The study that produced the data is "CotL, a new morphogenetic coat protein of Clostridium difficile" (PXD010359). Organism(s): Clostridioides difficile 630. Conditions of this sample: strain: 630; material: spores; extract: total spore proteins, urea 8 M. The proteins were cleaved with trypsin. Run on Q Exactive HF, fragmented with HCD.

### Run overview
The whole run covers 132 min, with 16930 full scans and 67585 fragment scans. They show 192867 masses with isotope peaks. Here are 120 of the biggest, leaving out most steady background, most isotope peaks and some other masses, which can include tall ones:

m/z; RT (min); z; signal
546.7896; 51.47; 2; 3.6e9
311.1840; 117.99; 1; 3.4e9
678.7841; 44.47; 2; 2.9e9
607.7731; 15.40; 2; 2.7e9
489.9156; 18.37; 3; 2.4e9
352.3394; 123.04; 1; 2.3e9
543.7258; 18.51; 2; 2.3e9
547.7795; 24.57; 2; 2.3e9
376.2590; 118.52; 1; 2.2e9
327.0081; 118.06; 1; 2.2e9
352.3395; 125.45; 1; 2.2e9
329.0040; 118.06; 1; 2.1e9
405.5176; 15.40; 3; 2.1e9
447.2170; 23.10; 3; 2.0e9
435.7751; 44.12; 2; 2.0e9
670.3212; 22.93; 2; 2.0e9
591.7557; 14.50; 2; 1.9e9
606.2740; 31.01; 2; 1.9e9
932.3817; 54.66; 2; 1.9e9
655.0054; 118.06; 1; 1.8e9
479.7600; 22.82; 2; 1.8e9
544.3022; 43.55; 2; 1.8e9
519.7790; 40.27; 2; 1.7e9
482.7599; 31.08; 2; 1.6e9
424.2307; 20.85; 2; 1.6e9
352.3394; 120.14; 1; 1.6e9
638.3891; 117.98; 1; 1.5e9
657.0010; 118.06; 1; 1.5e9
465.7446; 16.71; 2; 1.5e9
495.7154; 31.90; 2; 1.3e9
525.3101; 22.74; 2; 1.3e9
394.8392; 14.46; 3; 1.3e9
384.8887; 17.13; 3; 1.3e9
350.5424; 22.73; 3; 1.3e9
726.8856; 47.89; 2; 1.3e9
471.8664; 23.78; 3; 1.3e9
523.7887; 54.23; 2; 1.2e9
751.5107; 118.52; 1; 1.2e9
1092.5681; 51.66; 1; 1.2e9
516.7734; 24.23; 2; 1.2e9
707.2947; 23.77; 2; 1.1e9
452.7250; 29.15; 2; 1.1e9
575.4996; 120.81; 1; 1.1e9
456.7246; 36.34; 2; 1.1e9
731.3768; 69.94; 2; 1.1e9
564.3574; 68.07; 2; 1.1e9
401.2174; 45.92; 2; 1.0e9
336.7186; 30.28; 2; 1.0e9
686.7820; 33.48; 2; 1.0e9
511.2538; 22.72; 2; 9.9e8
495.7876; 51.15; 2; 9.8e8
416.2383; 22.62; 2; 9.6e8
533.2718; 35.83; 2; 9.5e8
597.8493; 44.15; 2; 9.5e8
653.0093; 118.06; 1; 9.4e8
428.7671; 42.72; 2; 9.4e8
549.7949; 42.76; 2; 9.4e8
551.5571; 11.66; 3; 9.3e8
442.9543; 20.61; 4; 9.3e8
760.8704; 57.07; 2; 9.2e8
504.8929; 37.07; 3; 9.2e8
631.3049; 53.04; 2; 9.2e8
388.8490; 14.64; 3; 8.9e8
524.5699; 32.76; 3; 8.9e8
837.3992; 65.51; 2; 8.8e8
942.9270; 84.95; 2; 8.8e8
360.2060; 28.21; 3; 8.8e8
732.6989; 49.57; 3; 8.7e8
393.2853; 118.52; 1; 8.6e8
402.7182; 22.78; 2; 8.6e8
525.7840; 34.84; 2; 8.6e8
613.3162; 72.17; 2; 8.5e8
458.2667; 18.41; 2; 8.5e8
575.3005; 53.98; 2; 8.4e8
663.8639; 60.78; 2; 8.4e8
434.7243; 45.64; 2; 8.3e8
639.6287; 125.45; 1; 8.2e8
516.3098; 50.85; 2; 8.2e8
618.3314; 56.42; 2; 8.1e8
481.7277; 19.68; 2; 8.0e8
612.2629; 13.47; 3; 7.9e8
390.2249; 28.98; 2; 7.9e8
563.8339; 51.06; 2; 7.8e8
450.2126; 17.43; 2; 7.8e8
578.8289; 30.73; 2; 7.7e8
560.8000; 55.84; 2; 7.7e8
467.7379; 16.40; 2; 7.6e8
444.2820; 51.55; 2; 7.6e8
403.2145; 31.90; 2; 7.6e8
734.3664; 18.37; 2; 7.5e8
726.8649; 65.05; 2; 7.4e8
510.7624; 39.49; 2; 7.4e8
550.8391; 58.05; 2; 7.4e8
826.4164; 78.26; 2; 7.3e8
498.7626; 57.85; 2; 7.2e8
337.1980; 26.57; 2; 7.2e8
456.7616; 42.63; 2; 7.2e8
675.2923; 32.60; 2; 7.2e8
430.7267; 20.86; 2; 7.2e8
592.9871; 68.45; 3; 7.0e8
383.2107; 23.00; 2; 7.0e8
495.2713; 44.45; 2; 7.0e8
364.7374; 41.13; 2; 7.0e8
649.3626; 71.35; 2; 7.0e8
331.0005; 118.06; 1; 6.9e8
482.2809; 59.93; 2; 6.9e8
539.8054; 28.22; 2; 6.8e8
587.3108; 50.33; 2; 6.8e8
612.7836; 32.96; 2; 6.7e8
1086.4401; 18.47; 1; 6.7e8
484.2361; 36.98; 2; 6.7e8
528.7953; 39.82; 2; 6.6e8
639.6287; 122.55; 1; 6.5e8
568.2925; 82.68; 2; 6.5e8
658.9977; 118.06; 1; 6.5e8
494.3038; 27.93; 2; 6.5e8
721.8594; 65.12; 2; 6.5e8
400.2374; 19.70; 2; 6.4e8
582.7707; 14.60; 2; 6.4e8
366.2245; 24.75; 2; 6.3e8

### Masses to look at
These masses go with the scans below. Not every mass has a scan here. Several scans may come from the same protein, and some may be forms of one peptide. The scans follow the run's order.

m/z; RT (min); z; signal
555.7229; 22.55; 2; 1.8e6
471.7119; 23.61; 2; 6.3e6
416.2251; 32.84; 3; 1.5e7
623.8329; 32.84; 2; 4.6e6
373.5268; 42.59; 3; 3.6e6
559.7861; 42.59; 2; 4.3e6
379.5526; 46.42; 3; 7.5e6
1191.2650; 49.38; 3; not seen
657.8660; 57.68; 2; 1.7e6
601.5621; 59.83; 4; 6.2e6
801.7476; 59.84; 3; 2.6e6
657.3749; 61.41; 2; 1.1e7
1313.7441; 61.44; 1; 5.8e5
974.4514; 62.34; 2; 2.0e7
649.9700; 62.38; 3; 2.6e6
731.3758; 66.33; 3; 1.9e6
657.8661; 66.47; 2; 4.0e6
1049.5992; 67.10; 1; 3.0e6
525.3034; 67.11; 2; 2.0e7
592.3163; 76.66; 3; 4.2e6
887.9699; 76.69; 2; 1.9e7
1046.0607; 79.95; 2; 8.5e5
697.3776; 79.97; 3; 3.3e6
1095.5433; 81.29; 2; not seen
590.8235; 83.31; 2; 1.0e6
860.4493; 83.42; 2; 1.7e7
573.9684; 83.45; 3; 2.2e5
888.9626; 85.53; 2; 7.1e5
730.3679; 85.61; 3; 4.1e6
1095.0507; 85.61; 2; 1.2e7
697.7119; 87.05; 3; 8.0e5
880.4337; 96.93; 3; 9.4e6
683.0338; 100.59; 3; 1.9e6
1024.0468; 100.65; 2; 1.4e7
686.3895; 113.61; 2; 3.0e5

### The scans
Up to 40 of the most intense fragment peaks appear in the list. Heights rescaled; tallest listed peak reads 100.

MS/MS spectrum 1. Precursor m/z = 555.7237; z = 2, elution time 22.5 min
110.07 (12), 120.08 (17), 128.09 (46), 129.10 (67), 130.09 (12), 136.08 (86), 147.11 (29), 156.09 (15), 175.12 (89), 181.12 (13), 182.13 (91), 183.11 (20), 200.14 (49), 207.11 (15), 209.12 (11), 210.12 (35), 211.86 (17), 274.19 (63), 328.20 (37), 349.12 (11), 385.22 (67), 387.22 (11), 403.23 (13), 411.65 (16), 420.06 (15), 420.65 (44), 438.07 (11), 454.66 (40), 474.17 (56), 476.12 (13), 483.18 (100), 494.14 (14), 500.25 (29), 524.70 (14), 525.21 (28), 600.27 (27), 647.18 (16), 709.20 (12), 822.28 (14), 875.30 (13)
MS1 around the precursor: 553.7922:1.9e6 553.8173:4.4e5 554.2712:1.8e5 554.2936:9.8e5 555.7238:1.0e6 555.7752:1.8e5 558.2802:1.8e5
Explained peaks: -
Peptide: not identified

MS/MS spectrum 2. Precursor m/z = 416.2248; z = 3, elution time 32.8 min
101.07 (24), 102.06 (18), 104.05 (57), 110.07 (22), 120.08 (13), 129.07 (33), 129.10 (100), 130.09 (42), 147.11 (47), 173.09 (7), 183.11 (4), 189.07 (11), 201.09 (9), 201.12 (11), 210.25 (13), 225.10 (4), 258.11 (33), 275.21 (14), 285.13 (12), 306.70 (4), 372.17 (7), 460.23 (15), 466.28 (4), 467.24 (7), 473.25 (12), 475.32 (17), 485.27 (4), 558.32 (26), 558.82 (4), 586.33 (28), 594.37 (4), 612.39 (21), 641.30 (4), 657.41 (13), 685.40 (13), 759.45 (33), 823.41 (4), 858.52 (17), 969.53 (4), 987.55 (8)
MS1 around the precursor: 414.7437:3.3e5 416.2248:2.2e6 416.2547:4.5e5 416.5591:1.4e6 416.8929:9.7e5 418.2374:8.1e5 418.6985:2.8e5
Explained peaks: 101.07 is int. GA-CO | 102.06 is E immonium | 104.05 is M immonium | 110.07 is H immonium | 120.08 is F immonium | 129.07 is int. GA | 129.10 is y(1)-H2O | 130.09 is y(1)-NH3 | 147.11 is y(1) | 173.09 is int. AE-CO | 183.11 is int. SL-H2O | 189.07 is b(2) | 201.09 is int. AE | 201.12 is int. SL | 225.10 is int. HS | 258.11 is int. GAE | 275.21 is y(2) | 285.13 is int. FH | 306.70 is y(5)++ | 372.17 is int. FHS | 466.28 is int. HSLK | 475.32 is y(4) | 594.37 is y(5)-H2O | 612.39 is y(5) | 759.45 is y(6) | 858.52 is y(7)
Peptide: MGAEVFHSLKK - high, 99%

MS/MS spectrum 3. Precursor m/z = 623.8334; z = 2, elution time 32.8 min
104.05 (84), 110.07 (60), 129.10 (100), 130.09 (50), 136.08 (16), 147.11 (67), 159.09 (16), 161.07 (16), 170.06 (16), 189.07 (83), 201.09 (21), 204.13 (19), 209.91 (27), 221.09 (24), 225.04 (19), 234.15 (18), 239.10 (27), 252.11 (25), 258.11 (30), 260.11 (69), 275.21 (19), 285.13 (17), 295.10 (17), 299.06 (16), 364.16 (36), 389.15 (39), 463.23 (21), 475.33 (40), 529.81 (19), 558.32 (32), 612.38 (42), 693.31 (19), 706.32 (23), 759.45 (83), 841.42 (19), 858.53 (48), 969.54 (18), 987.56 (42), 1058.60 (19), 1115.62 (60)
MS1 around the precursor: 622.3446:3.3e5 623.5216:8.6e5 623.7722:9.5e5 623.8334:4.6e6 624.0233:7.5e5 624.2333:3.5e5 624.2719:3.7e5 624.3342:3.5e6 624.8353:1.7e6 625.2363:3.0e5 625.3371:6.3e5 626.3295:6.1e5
The same neutral mass as scan 2, in a different charge state and at about the same time. The peaks in common include that scan's b(2), y(1), y(2), y(4), y(5), y(6) and y(7).
Explained peaks: 104.05 is M immonium | 110.07 is H immonium | 129.10 is y(1)-H2O | 130.09 is y(1)-NH3 | 147.11 is y(1) | 161.07 is a(2) | 189.07 is b(2) | 201.09 is int. AE | 258.11 is int. GAE | 260.11 is b(3) | 275.21 is y(2) | 285.13 is int. FH | 389.15 is b(4) | 475.33 is y(4) | 529.81 is y(9)++ | 558.32 is y(10)++ | 612.38 is y(5) | 759.45 is y(6) | 858.53 is y(7) | 987.56 is y(8) | 1058.60 is y(9) | 1115.62 is y(10)
Peptide: MGAEVFHSLKK - high, 99%

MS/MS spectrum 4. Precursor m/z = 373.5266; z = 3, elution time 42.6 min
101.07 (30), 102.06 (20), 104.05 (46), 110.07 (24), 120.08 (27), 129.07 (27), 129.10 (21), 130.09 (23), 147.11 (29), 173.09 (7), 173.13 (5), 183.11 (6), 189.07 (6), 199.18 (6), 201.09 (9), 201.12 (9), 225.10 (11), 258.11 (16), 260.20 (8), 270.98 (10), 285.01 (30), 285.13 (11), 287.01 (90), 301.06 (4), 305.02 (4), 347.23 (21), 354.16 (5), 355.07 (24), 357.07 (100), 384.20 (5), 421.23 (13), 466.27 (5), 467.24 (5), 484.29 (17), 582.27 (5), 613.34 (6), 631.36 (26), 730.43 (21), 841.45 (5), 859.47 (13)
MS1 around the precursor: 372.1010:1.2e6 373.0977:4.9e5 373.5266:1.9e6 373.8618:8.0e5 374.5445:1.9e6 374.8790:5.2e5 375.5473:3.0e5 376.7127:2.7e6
Against scan 3, this peptide measures about 128.09 Da lighter. The peaks in common include that scan's b(2) and y(1). Shifted by that mass: that scan's y(4) to 347.23 (y(3) here), y(5) to 484.29 (y(4) here), y(6) to 631.36 (y(5) here), y(7) to 730.43 (y(6) here), y(8) to 859.47 (y(7) here).
Explained peaks: 102.06 is E immonium | 104.05 is M immonium | 110.07 is H immonium | 120.08 is F immonium | 129.10 is y(1)-H2O | 130.09 is y(1)-NH3 | 147.11 is y(1) | 189.07 is b(2) | 258.11 is int. GAE | 260.20 is y(2) | 347.23 is y(3) | 384.20 is int. VFH | 421.23 is y(7)-H2O++ | 484.29 is y(4) | 613.34 is y(5)-H2O | 631.36 is y(5) | 730.43 is y(6) | 841.45 is y(7)-H2O | 859.47 is y(7)
Peptide: MGAEVFHSLK - high, 99%

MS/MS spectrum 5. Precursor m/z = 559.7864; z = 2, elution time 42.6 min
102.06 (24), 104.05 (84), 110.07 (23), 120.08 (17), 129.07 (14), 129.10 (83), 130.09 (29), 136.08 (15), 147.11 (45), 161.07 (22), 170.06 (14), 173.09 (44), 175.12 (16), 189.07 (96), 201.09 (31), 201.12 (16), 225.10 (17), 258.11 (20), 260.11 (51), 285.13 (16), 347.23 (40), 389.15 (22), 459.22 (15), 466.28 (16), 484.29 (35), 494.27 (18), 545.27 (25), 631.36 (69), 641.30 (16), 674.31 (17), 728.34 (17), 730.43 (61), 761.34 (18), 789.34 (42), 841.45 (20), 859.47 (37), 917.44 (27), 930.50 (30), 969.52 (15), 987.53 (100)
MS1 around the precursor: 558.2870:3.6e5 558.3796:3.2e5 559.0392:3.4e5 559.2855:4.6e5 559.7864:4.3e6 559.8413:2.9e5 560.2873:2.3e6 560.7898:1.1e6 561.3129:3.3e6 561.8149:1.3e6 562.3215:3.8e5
The same neutral mass as scan 4, at another charge and at about the same time. The peaks in common include scan 4's b(2), y(1), y(3), y(4), y(5), y(6) and y(7).
Explained peaks: 102.06 is E immonium | 104.05 is M immonium | 110.07 is H immonium | 120.08 is F immonium | 129.07 is int. GA | 129.10 is y(1)-H2O | 130.09 is y(1)-NH3 | 147.11 is y(1) | 161.07 is a(2) | 173.09 is int. AE-CO | 189.07 is b(2) | 201.09 is int. AE | 201.12 is int. SL | 225.10 is int. HS | 258.11 is int. GAE | 260.11 is b(3) | 285.13 is int. FH | 347.23 is y(3) | 389.15 is b(4) | 466.28 is y(4)-H2O | 484.29 is y(4) | 494.27 is y(9)++ | 631.36 is y(5) | 730.43 is y(6) | 859.47 is y(7) | 930.50 is y(8) | 969.52 is y(9)-H2O | 987.53 is y(9)
Peptide: MGAEVFHSLK - high, 99%

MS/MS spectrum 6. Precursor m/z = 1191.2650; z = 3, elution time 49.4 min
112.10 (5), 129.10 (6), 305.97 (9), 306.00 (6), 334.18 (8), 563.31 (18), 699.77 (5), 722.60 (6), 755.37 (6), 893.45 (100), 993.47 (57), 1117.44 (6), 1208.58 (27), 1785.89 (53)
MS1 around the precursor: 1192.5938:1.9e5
Explained peaks: -
Peptide: unidentified

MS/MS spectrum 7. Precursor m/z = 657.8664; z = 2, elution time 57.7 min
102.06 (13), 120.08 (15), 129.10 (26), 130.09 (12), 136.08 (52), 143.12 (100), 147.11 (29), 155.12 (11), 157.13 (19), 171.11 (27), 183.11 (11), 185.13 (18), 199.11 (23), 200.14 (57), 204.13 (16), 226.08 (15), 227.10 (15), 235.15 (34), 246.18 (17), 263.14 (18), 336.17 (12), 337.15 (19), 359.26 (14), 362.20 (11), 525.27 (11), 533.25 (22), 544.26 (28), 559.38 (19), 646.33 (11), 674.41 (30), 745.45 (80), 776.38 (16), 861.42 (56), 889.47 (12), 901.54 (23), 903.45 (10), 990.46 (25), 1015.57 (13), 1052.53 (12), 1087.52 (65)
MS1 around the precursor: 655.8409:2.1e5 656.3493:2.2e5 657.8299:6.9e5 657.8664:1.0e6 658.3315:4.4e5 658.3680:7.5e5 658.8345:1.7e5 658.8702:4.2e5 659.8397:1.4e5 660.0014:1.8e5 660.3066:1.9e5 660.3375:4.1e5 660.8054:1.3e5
Explained peaks: 102.06 is E immonium | 129.10 is y(1)-H2O | 130.09 is y(1)-NH3 | 143.12 is a(2) | 147.11 is y(1) | 171.11 is b(2) | 246.18 is y(2) | 359.26 is y(3) | 559.38 is y(5) | 674.41 is y(6) | 745.45 is y(7) | 901.54 is y(9) | 1015.57 is y(10) | 1052.53 is b(11)-NH3
Peptide: GIENGVAN[+0.9840]SILVK - high, 99%

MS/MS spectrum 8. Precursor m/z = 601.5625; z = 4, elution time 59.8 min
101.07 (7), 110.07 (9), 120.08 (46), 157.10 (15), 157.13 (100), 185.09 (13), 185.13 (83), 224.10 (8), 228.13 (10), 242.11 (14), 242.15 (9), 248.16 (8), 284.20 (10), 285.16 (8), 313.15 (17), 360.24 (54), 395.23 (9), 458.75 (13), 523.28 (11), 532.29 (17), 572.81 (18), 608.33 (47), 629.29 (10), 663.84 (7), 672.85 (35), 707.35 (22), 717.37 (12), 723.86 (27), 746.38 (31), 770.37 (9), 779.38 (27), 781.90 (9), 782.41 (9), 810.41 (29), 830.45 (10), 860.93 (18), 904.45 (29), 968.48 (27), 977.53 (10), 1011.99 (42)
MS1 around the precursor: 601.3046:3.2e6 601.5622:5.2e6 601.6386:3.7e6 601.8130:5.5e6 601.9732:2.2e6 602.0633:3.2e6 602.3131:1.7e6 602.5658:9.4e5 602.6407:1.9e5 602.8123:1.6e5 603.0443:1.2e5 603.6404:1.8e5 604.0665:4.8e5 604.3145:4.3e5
Explained peaks: 120.08 is F immonium | 157.10 is int. PS-CO | 157.13 is a(2) | 185.09 is int. PS | 185.13 is b(2) | 224.10 is int. PSG-H2O | 242.11 is int. PSG | 284.20 is b(3) | 313.15 is int. PSGA | 360.24 is y(3) | 458.75 is y(8)++ | 523.28 is y(9)++ | 532.29 is y(5) | 572.81 is y(10)++ | 608.33 is y(11)++ | 663.84 is y(12)-H2O++ | 672.85 is y(12)++ | 707.35 is y(21)+++ | 746.38 is y(13)++ | 781.90 is y(14)++ | 810.41 is y(15)++ | 860.93 is y(16)++ | 904.45 is y(17)++ | 968.48 is y(19)++ | 1011.99 is y(20)++
Peptide: AIVPSGASTGAFEAVELRDGDKGR - high, 99%

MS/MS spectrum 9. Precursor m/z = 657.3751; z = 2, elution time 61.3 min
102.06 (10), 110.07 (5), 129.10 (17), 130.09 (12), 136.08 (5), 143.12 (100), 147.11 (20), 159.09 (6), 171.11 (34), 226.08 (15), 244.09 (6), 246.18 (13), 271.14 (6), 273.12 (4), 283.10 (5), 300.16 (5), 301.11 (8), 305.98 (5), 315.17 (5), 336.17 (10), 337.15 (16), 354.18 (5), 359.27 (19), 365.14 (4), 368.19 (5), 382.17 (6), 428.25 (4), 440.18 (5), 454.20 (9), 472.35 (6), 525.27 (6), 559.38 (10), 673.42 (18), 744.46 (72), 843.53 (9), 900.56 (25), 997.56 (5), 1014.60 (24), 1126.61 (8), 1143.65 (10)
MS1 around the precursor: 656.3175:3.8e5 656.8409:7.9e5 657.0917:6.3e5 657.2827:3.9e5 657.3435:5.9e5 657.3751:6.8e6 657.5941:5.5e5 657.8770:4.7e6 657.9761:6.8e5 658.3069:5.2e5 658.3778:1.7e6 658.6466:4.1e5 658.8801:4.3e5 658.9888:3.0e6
Compared with scan 7, this peptide measures about 0.98 Da lighter. Recurring here: scan 7's b(2), y(1), y(2), y(3) and y(5). Shifted by that mass: scan 7's y(6) to 673.42, y(7) to 744.46, y(9) to 900.56, y(10) to 1014.60.
Explained peaks: 102.06 is E immonium | 129.10 is y(1)-H2O | 130.09 is y(1)-NH3 | 143.12 is a(2) | 147.11 is y(1) | 171.11 is b(2) | 226.08 is int. EN-H2O | 244.09 is int. EN | 246.18 is y(2) | 271.14 is int. NGV | 273.12 is int. ANS | 283.10 is int. ENG-H2O | 300.16 is b(3) | 301.11 is int. ENG | 315.17 is int. NSI | 359.27 is y(3) | 428.25 is int. NSIL | 454.20 is b(5)-NH3 | 472.35 is y(4) | 559.38 is y(5) | 673.42 is y(6) | 744.46 is y(7) | 843.53 is y(8) | 900.56 is y(9) | 997.56 is y(10)-NH3 | 1014.60 is y(10) | 1126.61 is y(11)-NH3 | 1143.65 is y(11)
Peptide: GIENGVANSILVK - high, 99%

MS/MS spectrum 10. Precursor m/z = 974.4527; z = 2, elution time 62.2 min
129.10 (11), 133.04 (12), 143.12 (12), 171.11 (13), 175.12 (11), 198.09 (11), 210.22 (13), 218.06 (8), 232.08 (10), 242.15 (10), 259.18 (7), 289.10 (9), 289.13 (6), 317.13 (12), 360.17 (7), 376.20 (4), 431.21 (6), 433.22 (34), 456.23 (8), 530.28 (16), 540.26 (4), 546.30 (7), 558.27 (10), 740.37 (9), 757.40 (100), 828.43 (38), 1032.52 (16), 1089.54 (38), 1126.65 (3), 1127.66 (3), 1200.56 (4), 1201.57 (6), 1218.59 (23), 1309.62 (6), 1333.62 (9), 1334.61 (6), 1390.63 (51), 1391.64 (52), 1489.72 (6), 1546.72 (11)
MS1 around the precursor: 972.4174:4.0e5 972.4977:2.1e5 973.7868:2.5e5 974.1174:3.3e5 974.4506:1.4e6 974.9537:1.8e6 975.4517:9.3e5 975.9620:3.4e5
Explained peaks: 133.04 is C(cam) immonium | 143.12 is a(2) | 171.11 is b(2) | 175.12 is y(1) | 218.06 is int. C[+57.0215]G | 232.08 is int. AC[+57.0215] | 242.15 is b(3) | 289.10 is int. AC[+57.0215]G | 317.13 is int. C[+57.0215]GV | 376.20 is y(3) | 433.22 is y(4) | 530.28 is a(6) | 540.26 is b(6)-H2O | 546.30 is y(5) | 558.27 is b(6) | 740.37 is y(7)-NH3 | 757.40 is y(7) | 828.43 is y(8) | 1032.52 is y(10) | 1089.54 is y(11) | 1218.59 is y(12) | 1333.62 is y(13) | 1390.63 is y(14) | 1391.64 is y(14) iso1 | 1489.72 is y(15) | 1546.72 is y(16)
Peptide: GLAC[+57.0215]GVGDEGGFAPNLGSNR - high, 99%

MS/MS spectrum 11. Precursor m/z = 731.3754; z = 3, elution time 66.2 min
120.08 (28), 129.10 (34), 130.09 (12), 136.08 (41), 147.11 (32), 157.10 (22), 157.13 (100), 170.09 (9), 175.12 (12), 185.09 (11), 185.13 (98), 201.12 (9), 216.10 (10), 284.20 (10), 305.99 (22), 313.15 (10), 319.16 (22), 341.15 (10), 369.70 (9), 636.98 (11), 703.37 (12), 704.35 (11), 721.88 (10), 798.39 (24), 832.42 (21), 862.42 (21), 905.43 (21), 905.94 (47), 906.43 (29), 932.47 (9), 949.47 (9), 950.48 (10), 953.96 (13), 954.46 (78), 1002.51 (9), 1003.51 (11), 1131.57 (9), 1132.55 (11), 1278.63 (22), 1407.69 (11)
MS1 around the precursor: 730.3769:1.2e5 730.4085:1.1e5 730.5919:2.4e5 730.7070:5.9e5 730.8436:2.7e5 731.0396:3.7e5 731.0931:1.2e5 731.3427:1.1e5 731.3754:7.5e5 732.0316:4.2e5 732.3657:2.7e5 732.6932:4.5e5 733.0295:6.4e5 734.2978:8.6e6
Explained peaks: 120.08 is F immonium | 129.10 is y(1)-H2O | 130.09 is y(1)-NH3 | 147.11 is y(1) | 157.10 is int. PS-CO | 157.13 is a(2) | 185.09 is int. PS | 185.13 is b(2) | 216.10 is int. SGA | 284.20 is b(3) | 313.15 is int. PSGA | 319.16 is y(3) | 703.37 is y(6) | 832.42 is y(7) | 905.43 is y(18)++ | 905.94 is y(18)++ iso1 | 953.96 is y(19)++ | 954.46 is y(19)++ iso1 | 1002.51 is y(9) | 1003.51 is y(20)++ | 1131.57 is y(10) | 1278.63 is y(11)
Peptide: AIVPSGASTGAFEAVELRDGDK selected as M+2 - fairly high, 90%

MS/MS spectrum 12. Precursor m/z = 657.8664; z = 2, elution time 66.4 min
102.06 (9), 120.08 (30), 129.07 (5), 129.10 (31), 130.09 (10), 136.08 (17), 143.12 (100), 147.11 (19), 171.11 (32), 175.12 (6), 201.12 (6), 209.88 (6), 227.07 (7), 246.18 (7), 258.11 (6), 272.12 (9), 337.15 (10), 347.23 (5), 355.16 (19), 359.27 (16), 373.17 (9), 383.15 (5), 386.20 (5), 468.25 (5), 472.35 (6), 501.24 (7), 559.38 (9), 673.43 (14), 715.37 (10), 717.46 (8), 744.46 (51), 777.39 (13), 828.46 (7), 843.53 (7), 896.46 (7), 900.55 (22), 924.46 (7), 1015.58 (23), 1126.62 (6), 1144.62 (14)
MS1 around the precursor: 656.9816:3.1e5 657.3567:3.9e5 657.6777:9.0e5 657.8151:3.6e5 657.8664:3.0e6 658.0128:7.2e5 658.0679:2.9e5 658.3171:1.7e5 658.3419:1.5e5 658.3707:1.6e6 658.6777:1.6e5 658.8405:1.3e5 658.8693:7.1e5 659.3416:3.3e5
The same precursor as scan 7, but 9 min later. A modification may sit on another residue here, which would move the fragments between the two sites. The peaks in common include scan 7's b(2), y(1), y(2), y(3), y(5) and y(10).
Explained peaks: 102.06 is E immonium | 129.10 is y(1)-H2O | 130.09 is y(1)-NH3 | 143.12 is a(2) | 147.11 is y(1) | 171.11 is b(2) | 201.12 is int. SI | 246.18 is y(2) | 272.12 is int. N[+0.9840]GV | 359.27 is y(3) | 386.20 is int. ANSI | 472.35 is y(4) | 559.38 is y(5) | 673.43 is y(6) | 744.46 is y(7) | 843.53 is y(8) | 900.55 is y(9) | 1015.58 is y(10) | 1126.62 is y(11)-H2O | 1144.62 is y(11)
Peptide: GIEN[+0.9840]GVANSILVK - high, 99%

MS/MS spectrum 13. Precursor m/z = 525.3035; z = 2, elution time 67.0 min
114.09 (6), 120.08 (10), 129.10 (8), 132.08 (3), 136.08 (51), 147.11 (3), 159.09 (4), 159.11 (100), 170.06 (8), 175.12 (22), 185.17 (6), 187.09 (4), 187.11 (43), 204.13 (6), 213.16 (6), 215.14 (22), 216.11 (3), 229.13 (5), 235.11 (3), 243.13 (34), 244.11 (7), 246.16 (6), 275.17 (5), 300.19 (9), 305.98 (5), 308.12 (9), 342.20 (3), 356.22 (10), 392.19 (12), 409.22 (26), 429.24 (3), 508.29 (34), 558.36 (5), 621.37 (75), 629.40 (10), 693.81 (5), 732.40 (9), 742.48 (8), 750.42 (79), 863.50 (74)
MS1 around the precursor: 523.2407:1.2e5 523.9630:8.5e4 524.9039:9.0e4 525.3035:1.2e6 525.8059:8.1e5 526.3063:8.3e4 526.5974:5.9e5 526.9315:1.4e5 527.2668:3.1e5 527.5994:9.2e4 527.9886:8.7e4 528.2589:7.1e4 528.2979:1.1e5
Explained peaks: 136.08 is Y immonium | 159.11 is a(2) | 175.12 is y(1) | 185.17 is int. VI-CO | 187.11 is b(2) | 213.16 is int. VI | 215.14 is int. IE-CO | 229.13 is y(2)-NH3 | 235.11 is int. YA | 243.13 is int. IE | 246.16 is y(2) | 300.19 is b(3) | 342.20 is int. VIE | 356.22 is int. IEL | 392.19 is y(3)-NH3 | 409.22 is y(3) | 429.24 is b(4) | 508.29 is y(4) | 621.37 is y(5) | 732.40 is y(6)-H2O | 750.42 is y(6) | 863.50 is y(7)
Peptide: SVIELVYAR - high, 99%

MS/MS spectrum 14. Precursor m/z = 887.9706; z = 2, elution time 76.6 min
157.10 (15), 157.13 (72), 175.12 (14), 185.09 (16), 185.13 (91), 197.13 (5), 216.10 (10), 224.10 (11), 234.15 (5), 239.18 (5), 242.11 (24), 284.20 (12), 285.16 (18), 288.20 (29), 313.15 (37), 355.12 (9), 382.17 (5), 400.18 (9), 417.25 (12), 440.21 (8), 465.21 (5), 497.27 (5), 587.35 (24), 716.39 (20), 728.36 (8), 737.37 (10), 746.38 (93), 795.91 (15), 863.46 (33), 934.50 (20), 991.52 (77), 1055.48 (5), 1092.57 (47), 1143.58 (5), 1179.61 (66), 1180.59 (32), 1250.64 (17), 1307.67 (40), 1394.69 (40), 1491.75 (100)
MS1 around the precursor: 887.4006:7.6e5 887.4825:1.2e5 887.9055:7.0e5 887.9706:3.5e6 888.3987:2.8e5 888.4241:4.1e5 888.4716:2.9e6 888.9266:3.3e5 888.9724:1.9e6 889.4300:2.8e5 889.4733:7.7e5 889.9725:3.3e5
Explained peaks: 157.10 is int. PS-CO | 157.13 is a(2) | 175.12 is y(1) | 185.09 is int. PS | 185.13 is b(2) | 197.13 is int. VP | 216.10 is int. SGA | 224.10 is int. PSG-H2O | 242.11 is int. PSG | 284.20 is b(3) | 288.20 is y(2) | 313.15 is int. PSGA | 400.18 is int. PSGAS | 417.25 is y(3) | 587.35 is y(5) | 716.39 is y(6) | 737.37 is y(15)-H2O++ | 746.38 is y(15)++ | 795.91 is y(16)++ | 863.46 is y(7) | 934.50 is y(8) | 991.52 is y(9) | 1092.57 is y(10) | 1179.61 is y(11) | 1250.64 is y(12) | 1307.67 is y(13) | 1394.69 is y(14) | 1491.75 is y(15)
Peptide: AIVPSGASTGAFEAVELR - high, 99%

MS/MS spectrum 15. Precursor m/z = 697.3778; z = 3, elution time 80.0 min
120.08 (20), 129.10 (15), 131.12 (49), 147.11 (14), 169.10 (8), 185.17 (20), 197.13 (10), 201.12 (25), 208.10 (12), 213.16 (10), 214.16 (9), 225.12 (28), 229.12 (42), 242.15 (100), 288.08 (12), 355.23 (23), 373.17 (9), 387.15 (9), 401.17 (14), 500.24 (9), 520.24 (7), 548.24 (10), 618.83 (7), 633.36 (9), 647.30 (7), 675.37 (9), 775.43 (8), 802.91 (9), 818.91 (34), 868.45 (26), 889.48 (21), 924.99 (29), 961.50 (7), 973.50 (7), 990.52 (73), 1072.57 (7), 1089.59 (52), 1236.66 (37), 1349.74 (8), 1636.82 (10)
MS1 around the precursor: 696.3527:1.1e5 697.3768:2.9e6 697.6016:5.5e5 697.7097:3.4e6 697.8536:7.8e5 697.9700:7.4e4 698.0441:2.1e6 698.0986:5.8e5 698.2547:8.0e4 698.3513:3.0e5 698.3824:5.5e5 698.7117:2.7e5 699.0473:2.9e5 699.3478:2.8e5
Explained peaks: 120.08 is F immonium | 129.10 is y(1)-H2O | 147.11 is y(1) | 185.17 is int. LV-CO | 201.12 is int. VT | 213.16 is int. LV | 214.16 is a(2) | 225.12 is b(2)-NH3 | 229.12 is int. DL | 242.15 is b(2) | 288.08 is int. GDD | 355.23 is b(3) | 387.15 is int. VGDD | 401.17 is int. GDDL | 618.83 is y(10)++ | 675.37 is y(11)++ | 775.43 is y(6) | 818.91 is y(14)++ | 868.45 is y(15)++ | 889.48 is y(7) | 924.99 is y(16)++ | 973.50 is y(8)-NH3 | 990.52 is y(8) | 1072.57 is y(9)-NH3 | 1089.59 is y(9) | 1236.66 is y(10) | 1349.74 is y(11) | 1636.82 is y(14)
Peptide: LQLVGDDLFVTNTERLEK - high, 99%

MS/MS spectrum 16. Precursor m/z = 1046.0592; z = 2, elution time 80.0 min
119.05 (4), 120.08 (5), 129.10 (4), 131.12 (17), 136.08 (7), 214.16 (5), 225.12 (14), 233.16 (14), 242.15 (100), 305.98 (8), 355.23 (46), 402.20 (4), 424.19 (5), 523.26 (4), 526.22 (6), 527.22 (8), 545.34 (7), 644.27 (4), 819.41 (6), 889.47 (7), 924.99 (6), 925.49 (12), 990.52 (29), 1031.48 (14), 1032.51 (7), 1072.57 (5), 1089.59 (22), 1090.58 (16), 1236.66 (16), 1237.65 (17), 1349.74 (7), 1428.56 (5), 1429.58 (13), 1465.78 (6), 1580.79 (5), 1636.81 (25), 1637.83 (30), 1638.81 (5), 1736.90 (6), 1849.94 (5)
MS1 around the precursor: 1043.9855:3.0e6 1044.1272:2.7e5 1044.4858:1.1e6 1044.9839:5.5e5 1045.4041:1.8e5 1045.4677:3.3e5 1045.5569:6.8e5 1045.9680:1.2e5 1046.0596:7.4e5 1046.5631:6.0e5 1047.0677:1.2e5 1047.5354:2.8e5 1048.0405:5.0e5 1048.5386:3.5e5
Explained peaks: 120.08 is F immonium | 129.10 is y(1)-H2O | 214.16 is a(2) | 225.12 is b(2)-NH3 | 242.15 is b(2) | 355.23 is b(3) | 545.34 is y(4) | 889.47 is y(7) | 924.99 is y(16)++ | 925.49 is y(16)++ iso1 | 990.52 is y(8) | 1072.57 is y(9)-NH3 | 1089.59 is y(9) | 1236.66 is y(10) | 1237.65 is y(10) iso1 | 1349.74 is y(11) | 1636.81 is y(14)
Peptide: LQLVGDDLFVTNTERLEK selected as M+1 - high, 99%

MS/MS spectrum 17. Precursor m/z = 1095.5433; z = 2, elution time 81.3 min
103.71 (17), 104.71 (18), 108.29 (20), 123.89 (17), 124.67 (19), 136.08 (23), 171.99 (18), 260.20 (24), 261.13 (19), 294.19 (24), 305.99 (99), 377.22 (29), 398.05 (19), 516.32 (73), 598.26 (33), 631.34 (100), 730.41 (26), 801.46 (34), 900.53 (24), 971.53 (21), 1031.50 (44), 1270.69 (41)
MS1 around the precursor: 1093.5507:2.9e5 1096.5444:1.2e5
Explained peaks: 260.20 is y(2) | 516.32 is y(5) | 631.34 is y(6) | 730.41 is y(7) | 801.46 is y(8) | 900.53 is y(9) | 1270.69 is y(13)
Peptide: SGETEDSTIADLAVAVN[+0.9840]AGQIK - fairly high, 90%

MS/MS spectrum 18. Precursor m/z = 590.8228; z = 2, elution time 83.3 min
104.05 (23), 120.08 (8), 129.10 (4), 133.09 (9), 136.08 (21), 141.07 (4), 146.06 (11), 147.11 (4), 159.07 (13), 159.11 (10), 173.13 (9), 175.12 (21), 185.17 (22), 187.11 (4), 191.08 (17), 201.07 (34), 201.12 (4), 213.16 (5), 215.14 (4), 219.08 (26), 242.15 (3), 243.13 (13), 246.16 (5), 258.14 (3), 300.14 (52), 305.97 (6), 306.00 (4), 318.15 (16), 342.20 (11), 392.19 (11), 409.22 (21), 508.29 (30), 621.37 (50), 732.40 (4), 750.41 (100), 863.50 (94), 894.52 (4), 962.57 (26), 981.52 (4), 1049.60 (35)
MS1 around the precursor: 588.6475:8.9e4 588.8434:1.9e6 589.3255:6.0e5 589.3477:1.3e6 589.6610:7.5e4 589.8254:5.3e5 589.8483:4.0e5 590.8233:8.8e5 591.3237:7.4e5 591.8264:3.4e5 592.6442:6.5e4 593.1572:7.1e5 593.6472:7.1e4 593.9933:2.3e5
Relative to scan 13, the neutral mass is about 131.04 Da heavier. Recurring here: that scan's y(1), y(2), y(3), y(4), y(5), y(6) and y(7). Shifted by that mass: that scan's b(2) to 318.15 (b(3) here).
Explained peaks: 104.05 is M immonium | 136.08 is Y immonium | 159.11 is int. SV-CO | 175.12 is y(1) | 185.17 is int. VI-CO | 187.11 is int. SV | 191.08 is a(2) | 201.07 is b(2)-H2O | 213.16 is int. VI | 215.14 is int. IE-CO | 219.08 is b(2) | 243.13 is int. IE | 246.16 is y(2) | 300.14 is b(3)-H2O | 318.15 is b(3) | 342.20 is int. VIE | 392.19 is y(3)-NH3 | 409.22 is y(3) | 508.29 is y(4) | 621.37 is y(5) | 750.41 is y(6) | 863.50 is y(7) | 962.57 is y(8) | 1049.60 is y(9)
Peptide: MSVIELVYAR - high, 99%

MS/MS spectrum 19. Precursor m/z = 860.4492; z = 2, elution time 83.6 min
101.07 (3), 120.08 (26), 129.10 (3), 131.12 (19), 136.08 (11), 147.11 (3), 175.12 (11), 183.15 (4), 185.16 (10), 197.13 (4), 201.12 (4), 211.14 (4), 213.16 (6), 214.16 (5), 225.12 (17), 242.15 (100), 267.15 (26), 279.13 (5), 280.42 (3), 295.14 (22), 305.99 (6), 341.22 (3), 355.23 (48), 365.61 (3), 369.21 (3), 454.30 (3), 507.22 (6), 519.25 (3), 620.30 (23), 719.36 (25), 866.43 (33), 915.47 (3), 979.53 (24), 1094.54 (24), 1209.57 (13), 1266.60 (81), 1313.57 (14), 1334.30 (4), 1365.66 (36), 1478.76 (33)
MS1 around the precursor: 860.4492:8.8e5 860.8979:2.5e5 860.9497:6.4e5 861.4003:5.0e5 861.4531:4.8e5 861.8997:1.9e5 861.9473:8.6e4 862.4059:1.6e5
Against scan 15, this peptide measures about 370.23 Da lighter. Recurring here: that scan's b(2) and b(3). Shifted by that mass: scan 15's y(7) to 519.25 (y(4) here), y(8) to 620.30 (y(5) here), y(9) to 719.36 (y(6) here), y(10) to 866.43 (y(7) here), y(11) to 979.53 (y(8) here).
Explained peaks: 101.07 is Q immonium | 120.08 is F immonium | 175.12 is y(1) | 185.16 is int. LV-CO | 201.12 is int. VT | 213.16 is int. LV | 214.16 is a(2) | 225.12 is b(2)-NH3 | 242.15 is b(2) | 341.22 is int. QLV | 355.23 is b(3) | 454.30 is b(4) | 519.25 is y(4) | 620.30 is y(5) | 719.36 is y(6) | 866.43 is y(7) | 979.53 is y(8) | 1094.54 is y(9) | 1209.57 is y(10) | 1266.60 is y(11) | 1365.66 is y(12) | 1478.76 is y(13)
Peptide: LQLVGDDLFVTNTER - high, 99%

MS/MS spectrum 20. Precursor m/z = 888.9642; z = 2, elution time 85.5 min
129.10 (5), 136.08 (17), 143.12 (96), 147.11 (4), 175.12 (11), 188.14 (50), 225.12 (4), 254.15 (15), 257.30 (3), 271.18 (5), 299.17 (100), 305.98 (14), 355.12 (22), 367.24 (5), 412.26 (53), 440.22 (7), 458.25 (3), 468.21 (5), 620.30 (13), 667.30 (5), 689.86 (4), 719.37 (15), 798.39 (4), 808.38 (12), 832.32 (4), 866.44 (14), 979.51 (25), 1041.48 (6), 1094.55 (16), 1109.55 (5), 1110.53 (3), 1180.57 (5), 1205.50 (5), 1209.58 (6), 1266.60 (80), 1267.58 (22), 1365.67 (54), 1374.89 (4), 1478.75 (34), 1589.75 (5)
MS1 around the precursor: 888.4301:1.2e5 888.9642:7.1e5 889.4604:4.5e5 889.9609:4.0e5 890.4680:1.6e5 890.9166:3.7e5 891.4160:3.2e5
Relative to scan 19, this peptide measures about 57.03 Da heavier. Recurring here: scan 19's y(5), y(6), y(7), y(9), y(10), y(11), y(12) and y(13). Moved by the same mass: that scan's b(2) to 299.17, b(3) to 412.26.
Explained peaks: 143.12 is a(1) | 175.12 is y(1) | 271.18 is a(2) | 299.17 is b(2) | 412.26 is b(3) | 620.30 is y(5) | 719.37 is y(6) | 798.39 is b(7) | 866.44 is y(7) | 1094.55 is y(9) | 1209.58 is y(10) | 1266.60 is y(11) | 1365.67 is y(12) | 1478.75 is y(13)
Peptide: [+57.0215]-LQLVGDDLFVTNTER - medium, 70%

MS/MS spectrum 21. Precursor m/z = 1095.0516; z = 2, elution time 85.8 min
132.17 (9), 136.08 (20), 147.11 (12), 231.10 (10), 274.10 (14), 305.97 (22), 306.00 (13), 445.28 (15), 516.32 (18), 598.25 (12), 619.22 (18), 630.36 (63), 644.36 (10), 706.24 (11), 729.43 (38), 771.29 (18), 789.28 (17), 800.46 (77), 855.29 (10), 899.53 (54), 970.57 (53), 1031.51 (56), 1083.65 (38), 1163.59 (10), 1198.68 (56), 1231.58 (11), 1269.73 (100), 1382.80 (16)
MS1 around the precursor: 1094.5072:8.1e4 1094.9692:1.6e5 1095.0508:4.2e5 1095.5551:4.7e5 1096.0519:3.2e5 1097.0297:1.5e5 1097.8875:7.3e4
Against scan 17, this peptide measures about 0.98 Da lighter. Recurring here: scan 17's y(5). Shifted by that mass: scan 17's y(6) to 630.36, y(7) to 729.43, y(8) to 800.46, y(9) to 899.53, y(13) to 1269.73.
Explained peaks: 147.11 is y(1) | 231.10 is int. ET | 274.10 is b(3) | 445.28 is y(4) | 516.32 is y(5) | 619.22 is b(6) | 630.36 is y(6) | 729.43 is y(7) | 789.28 is b(8)-H2O | 800.46 is y(8) | 899.53 is y(9) | 970.57 is y(10) | 1083.65 is y(11) | 1198.68 is y(12) | 1269.73 is y(13) | 1382.80 is y(14)
Peptide: SGETEDSTIADLAVAVNAGQIK - high, 99%

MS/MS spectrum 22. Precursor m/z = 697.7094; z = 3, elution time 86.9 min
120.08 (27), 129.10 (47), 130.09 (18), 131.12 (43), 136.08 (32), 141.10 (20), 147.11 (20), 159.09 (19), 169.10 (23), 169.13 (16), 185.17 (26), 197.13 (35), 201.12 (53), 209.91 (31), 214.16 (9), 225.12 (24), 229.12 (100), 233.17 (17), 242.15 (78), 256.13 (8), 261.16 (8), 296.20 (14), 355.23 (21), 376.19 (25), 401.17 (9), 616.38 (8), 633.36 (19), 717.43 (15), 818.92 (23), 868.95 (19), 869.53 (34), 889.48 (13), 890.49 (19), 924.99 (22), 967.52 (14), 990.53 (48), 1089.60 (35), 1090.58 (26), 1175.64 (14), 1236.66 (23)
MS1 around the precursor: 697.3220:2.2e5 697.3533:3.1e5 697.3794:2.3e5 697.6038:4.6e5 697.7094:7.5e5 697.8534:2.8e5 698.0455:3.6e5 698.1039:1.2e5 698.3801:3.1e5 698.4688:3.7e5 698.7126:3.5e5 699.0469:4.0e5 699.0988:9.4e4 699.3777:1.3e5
Explained peaks: 120.08 is F immonium | 129.10 is y(1)-H2O | 130.09 is y(1)-NH3 | 147.11 is y(1) | 214.16 is a(2) | 225.12 is b(2)-NH3 | 242.15 is b(2) | 355.23 is b(3) | 376.19 is int. DLF | 401.17 is int. GDDL | 818.92 is y(14)++ | 889.48 is y(7) | 890.49 is y(7) iso1 | 924.99 is y(16)++ | 990.53 is y(8) | 1089.60 is y(9) | 1236.66 is y(10)
Peptide: LQLVGDDLFVTNTERLEK selected as M+1 - fairly high, 90%

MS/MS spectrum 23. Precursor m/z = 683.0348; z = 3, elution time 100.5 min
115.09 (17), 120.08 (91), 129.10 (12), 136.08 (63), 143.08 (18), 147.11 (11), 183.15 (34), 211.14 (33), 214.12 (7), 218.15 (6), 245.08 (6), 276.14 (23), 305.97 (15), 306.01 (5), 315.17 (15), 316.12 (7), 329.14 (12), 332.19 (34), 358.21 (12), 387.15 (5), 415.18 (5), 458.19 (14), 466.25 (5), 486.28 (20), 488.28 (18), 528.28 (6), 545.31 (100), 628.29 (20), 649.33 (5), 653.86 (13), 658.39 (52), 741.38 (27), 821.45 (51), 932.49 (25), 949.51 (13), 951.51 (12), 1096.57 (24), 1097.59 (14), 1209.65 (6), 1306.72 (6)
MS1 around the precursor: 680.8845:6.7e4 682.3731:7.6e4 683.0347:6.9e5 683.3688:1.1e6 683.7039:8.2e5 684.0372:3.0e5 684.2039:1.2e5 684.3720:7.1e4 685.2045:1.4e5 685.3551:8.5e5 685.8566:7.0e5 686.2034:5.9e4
Explained peaks: 115.09 is a(2) | 120.08 is F immonium | 129.10 is y(1)-H2O | 136.08 is Y immonium | 143.08 is b(2) | 147.11 is y(1) | 183.15 is int. LP-CO | 211.14 is int. LP | 214.12 is b(3) | 218.15 is y(2) | 245.08 is int. DE | 276.14 is int. FQ | 315.17 is y(3)-NH3 | 316.12 is int. ADE | 329.14 is b(4) | 332.19 is y(3) | 358.21 is int. PLF | 415.18 is int. DEIG | 458.19 is b(5) | 486.28 is int. PLFQ | 488.28 is y(5) | 528.28 is y(6)-NH3 | 545.31 is y(6) | 628.29 is b(7) | 649.33 is int. PLFQY | 653.86 is y(12)++ | 658.39 is y(7) | 741.38 is b(8) | 821.45 is y(8) | 932.49 is y(9)-NH3 | 949.51 is y(9) | 951.51 is b(10) | 1096.57 is y(10) | 1209.65 is y(11) | 1306.72 is y(12)
Peptide: AAADEIGLPLFQYLGGVNAK - high, 99%

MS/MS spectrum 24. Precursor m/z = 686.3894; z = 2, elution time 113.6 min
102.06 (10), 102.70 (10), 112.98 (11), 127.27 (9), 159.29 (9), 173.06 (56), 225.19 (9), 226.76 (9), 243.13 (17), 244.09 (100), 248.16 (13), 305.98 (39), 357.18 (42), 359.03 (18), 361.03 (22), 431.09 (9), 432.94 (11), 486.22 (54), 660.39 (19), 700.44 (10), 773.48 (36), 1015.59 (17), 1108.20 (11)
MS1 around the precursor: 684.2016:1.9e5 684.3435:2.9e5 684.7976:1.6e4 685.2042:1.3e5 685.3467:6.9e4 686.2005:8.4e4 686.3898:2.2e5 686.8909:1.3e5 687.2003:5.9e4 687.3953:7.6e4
Explained peaks: 102.06 is E immonium | 173.06 is b(1) | 243.13 is int. LE | 244.09 is b(2) | 248.16 is y(2) | 357.18 is b(3) | 486.22 is b(4) | 660.39 is y(6) | 773.48 is y(7)
Peptide: [+43.0058]-EALELIVEAITK - fairly high, 90%

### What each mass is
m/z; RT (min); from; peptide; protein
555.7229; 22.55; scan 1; unassigned; -
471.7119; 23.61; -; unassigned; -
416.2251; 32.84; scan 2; MGAEVFHSLKK; eno (or a close relative)
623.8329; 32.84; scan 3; MGAEVFHSLKK; eno (or a close relative)
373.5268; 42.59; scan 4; MGAEVFHSLK; eno (or a close relative)
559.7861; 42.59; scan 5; MGAEVFHSLK; eno (or a close relative)
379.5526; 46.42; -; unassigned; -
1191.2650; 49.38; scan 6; unassigned; -
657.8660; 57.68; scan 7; GIENGVAN[+0.9840]SILVK; eno
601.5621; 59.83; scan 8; AIVPSGASTGAFEAVELRDGDKGR; eno
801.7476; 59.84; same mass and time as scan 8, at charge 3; AIVPSGASTGAFEAVELRDGDKGR; eno
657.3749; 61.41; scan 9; GIENGVANSILVK; eno
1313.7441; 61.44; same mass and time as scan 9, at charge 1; GIENGVANSILVK; eno
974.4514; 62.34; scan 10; GLAC[+57.0215]GVGDEGGFAPNLGSNR; eno
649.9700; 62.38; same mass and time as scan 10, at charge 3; GLAC[+57.0215]GVGDEGGFAPNLGSNR; eno
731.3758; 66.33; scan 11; AIVPSGASTGAFEAVELRDGDK selected as M+2; eno
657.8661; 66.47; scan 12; GIEN[+0.9840]GVANSILVK; eno
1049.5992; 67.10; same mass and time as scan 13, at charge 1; SVIELVYAR; eno
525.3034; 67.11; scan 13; SVIELVYAR; eno
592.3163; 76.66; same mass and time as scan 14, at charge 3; AIVPSGASTGAFEAVELR; eno
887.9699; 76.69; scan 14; AIVPSGASTGAFEAVELR; eno
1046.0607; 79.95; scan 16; LQLVGDDLFVTNTERLEK selected as M+1; eno
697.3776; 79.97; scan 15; LQLVGDDLFVTNTERLEK; eno
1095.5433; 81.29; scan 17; SGETEDSTIADLAVAVN[+0.9840]AGQIK; eno
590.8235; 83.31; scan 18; MSVIELVYAR; eno
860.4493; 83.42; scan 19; LQLVGDDLFVTNTER; eno
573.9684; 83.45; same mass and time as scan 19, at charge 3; LQLVGDDLFVTNTER; eno
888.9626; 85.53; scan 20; [+57.0215]-LQLVGDDLFVTNTER (uncertain); eno, if the peptide is right
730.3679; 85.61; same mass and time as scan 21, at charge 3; SGETEDSTIADLAVAVNAGQIK; eno
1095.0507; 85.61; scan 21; SGETEDSTIADLAVAVNAGQIK; eno
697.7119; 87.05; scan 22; LQLVGDDLFVTNTERLEK selected as M+1; eno
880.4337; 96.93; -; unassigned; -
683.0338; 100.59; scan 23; AAADEIGLPLFQYLGGVNAK; eno
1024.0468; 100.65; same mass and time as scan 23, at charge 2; AAADEIGLPLFQYLGGVNAK; eno
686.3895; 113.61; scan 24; [+43.0058]-EALELIVEAITK; eno

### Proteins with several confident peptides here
- Scans 2, 3, 4, 5, 7, 8, 9, 10, 11, 12, 13, 14, 15, 16, 17, 18, 19, 21, 22, 23 and 24: 14 peptides of Enolase (eno, Q181T5). These scans cover residues 1-10, 35-58, 121-140, 181-191, 197-228, 309-339 and 369-390 of its 430 residues. 2 of the peptides could also come from a close relative. Scan 20 may belong here too.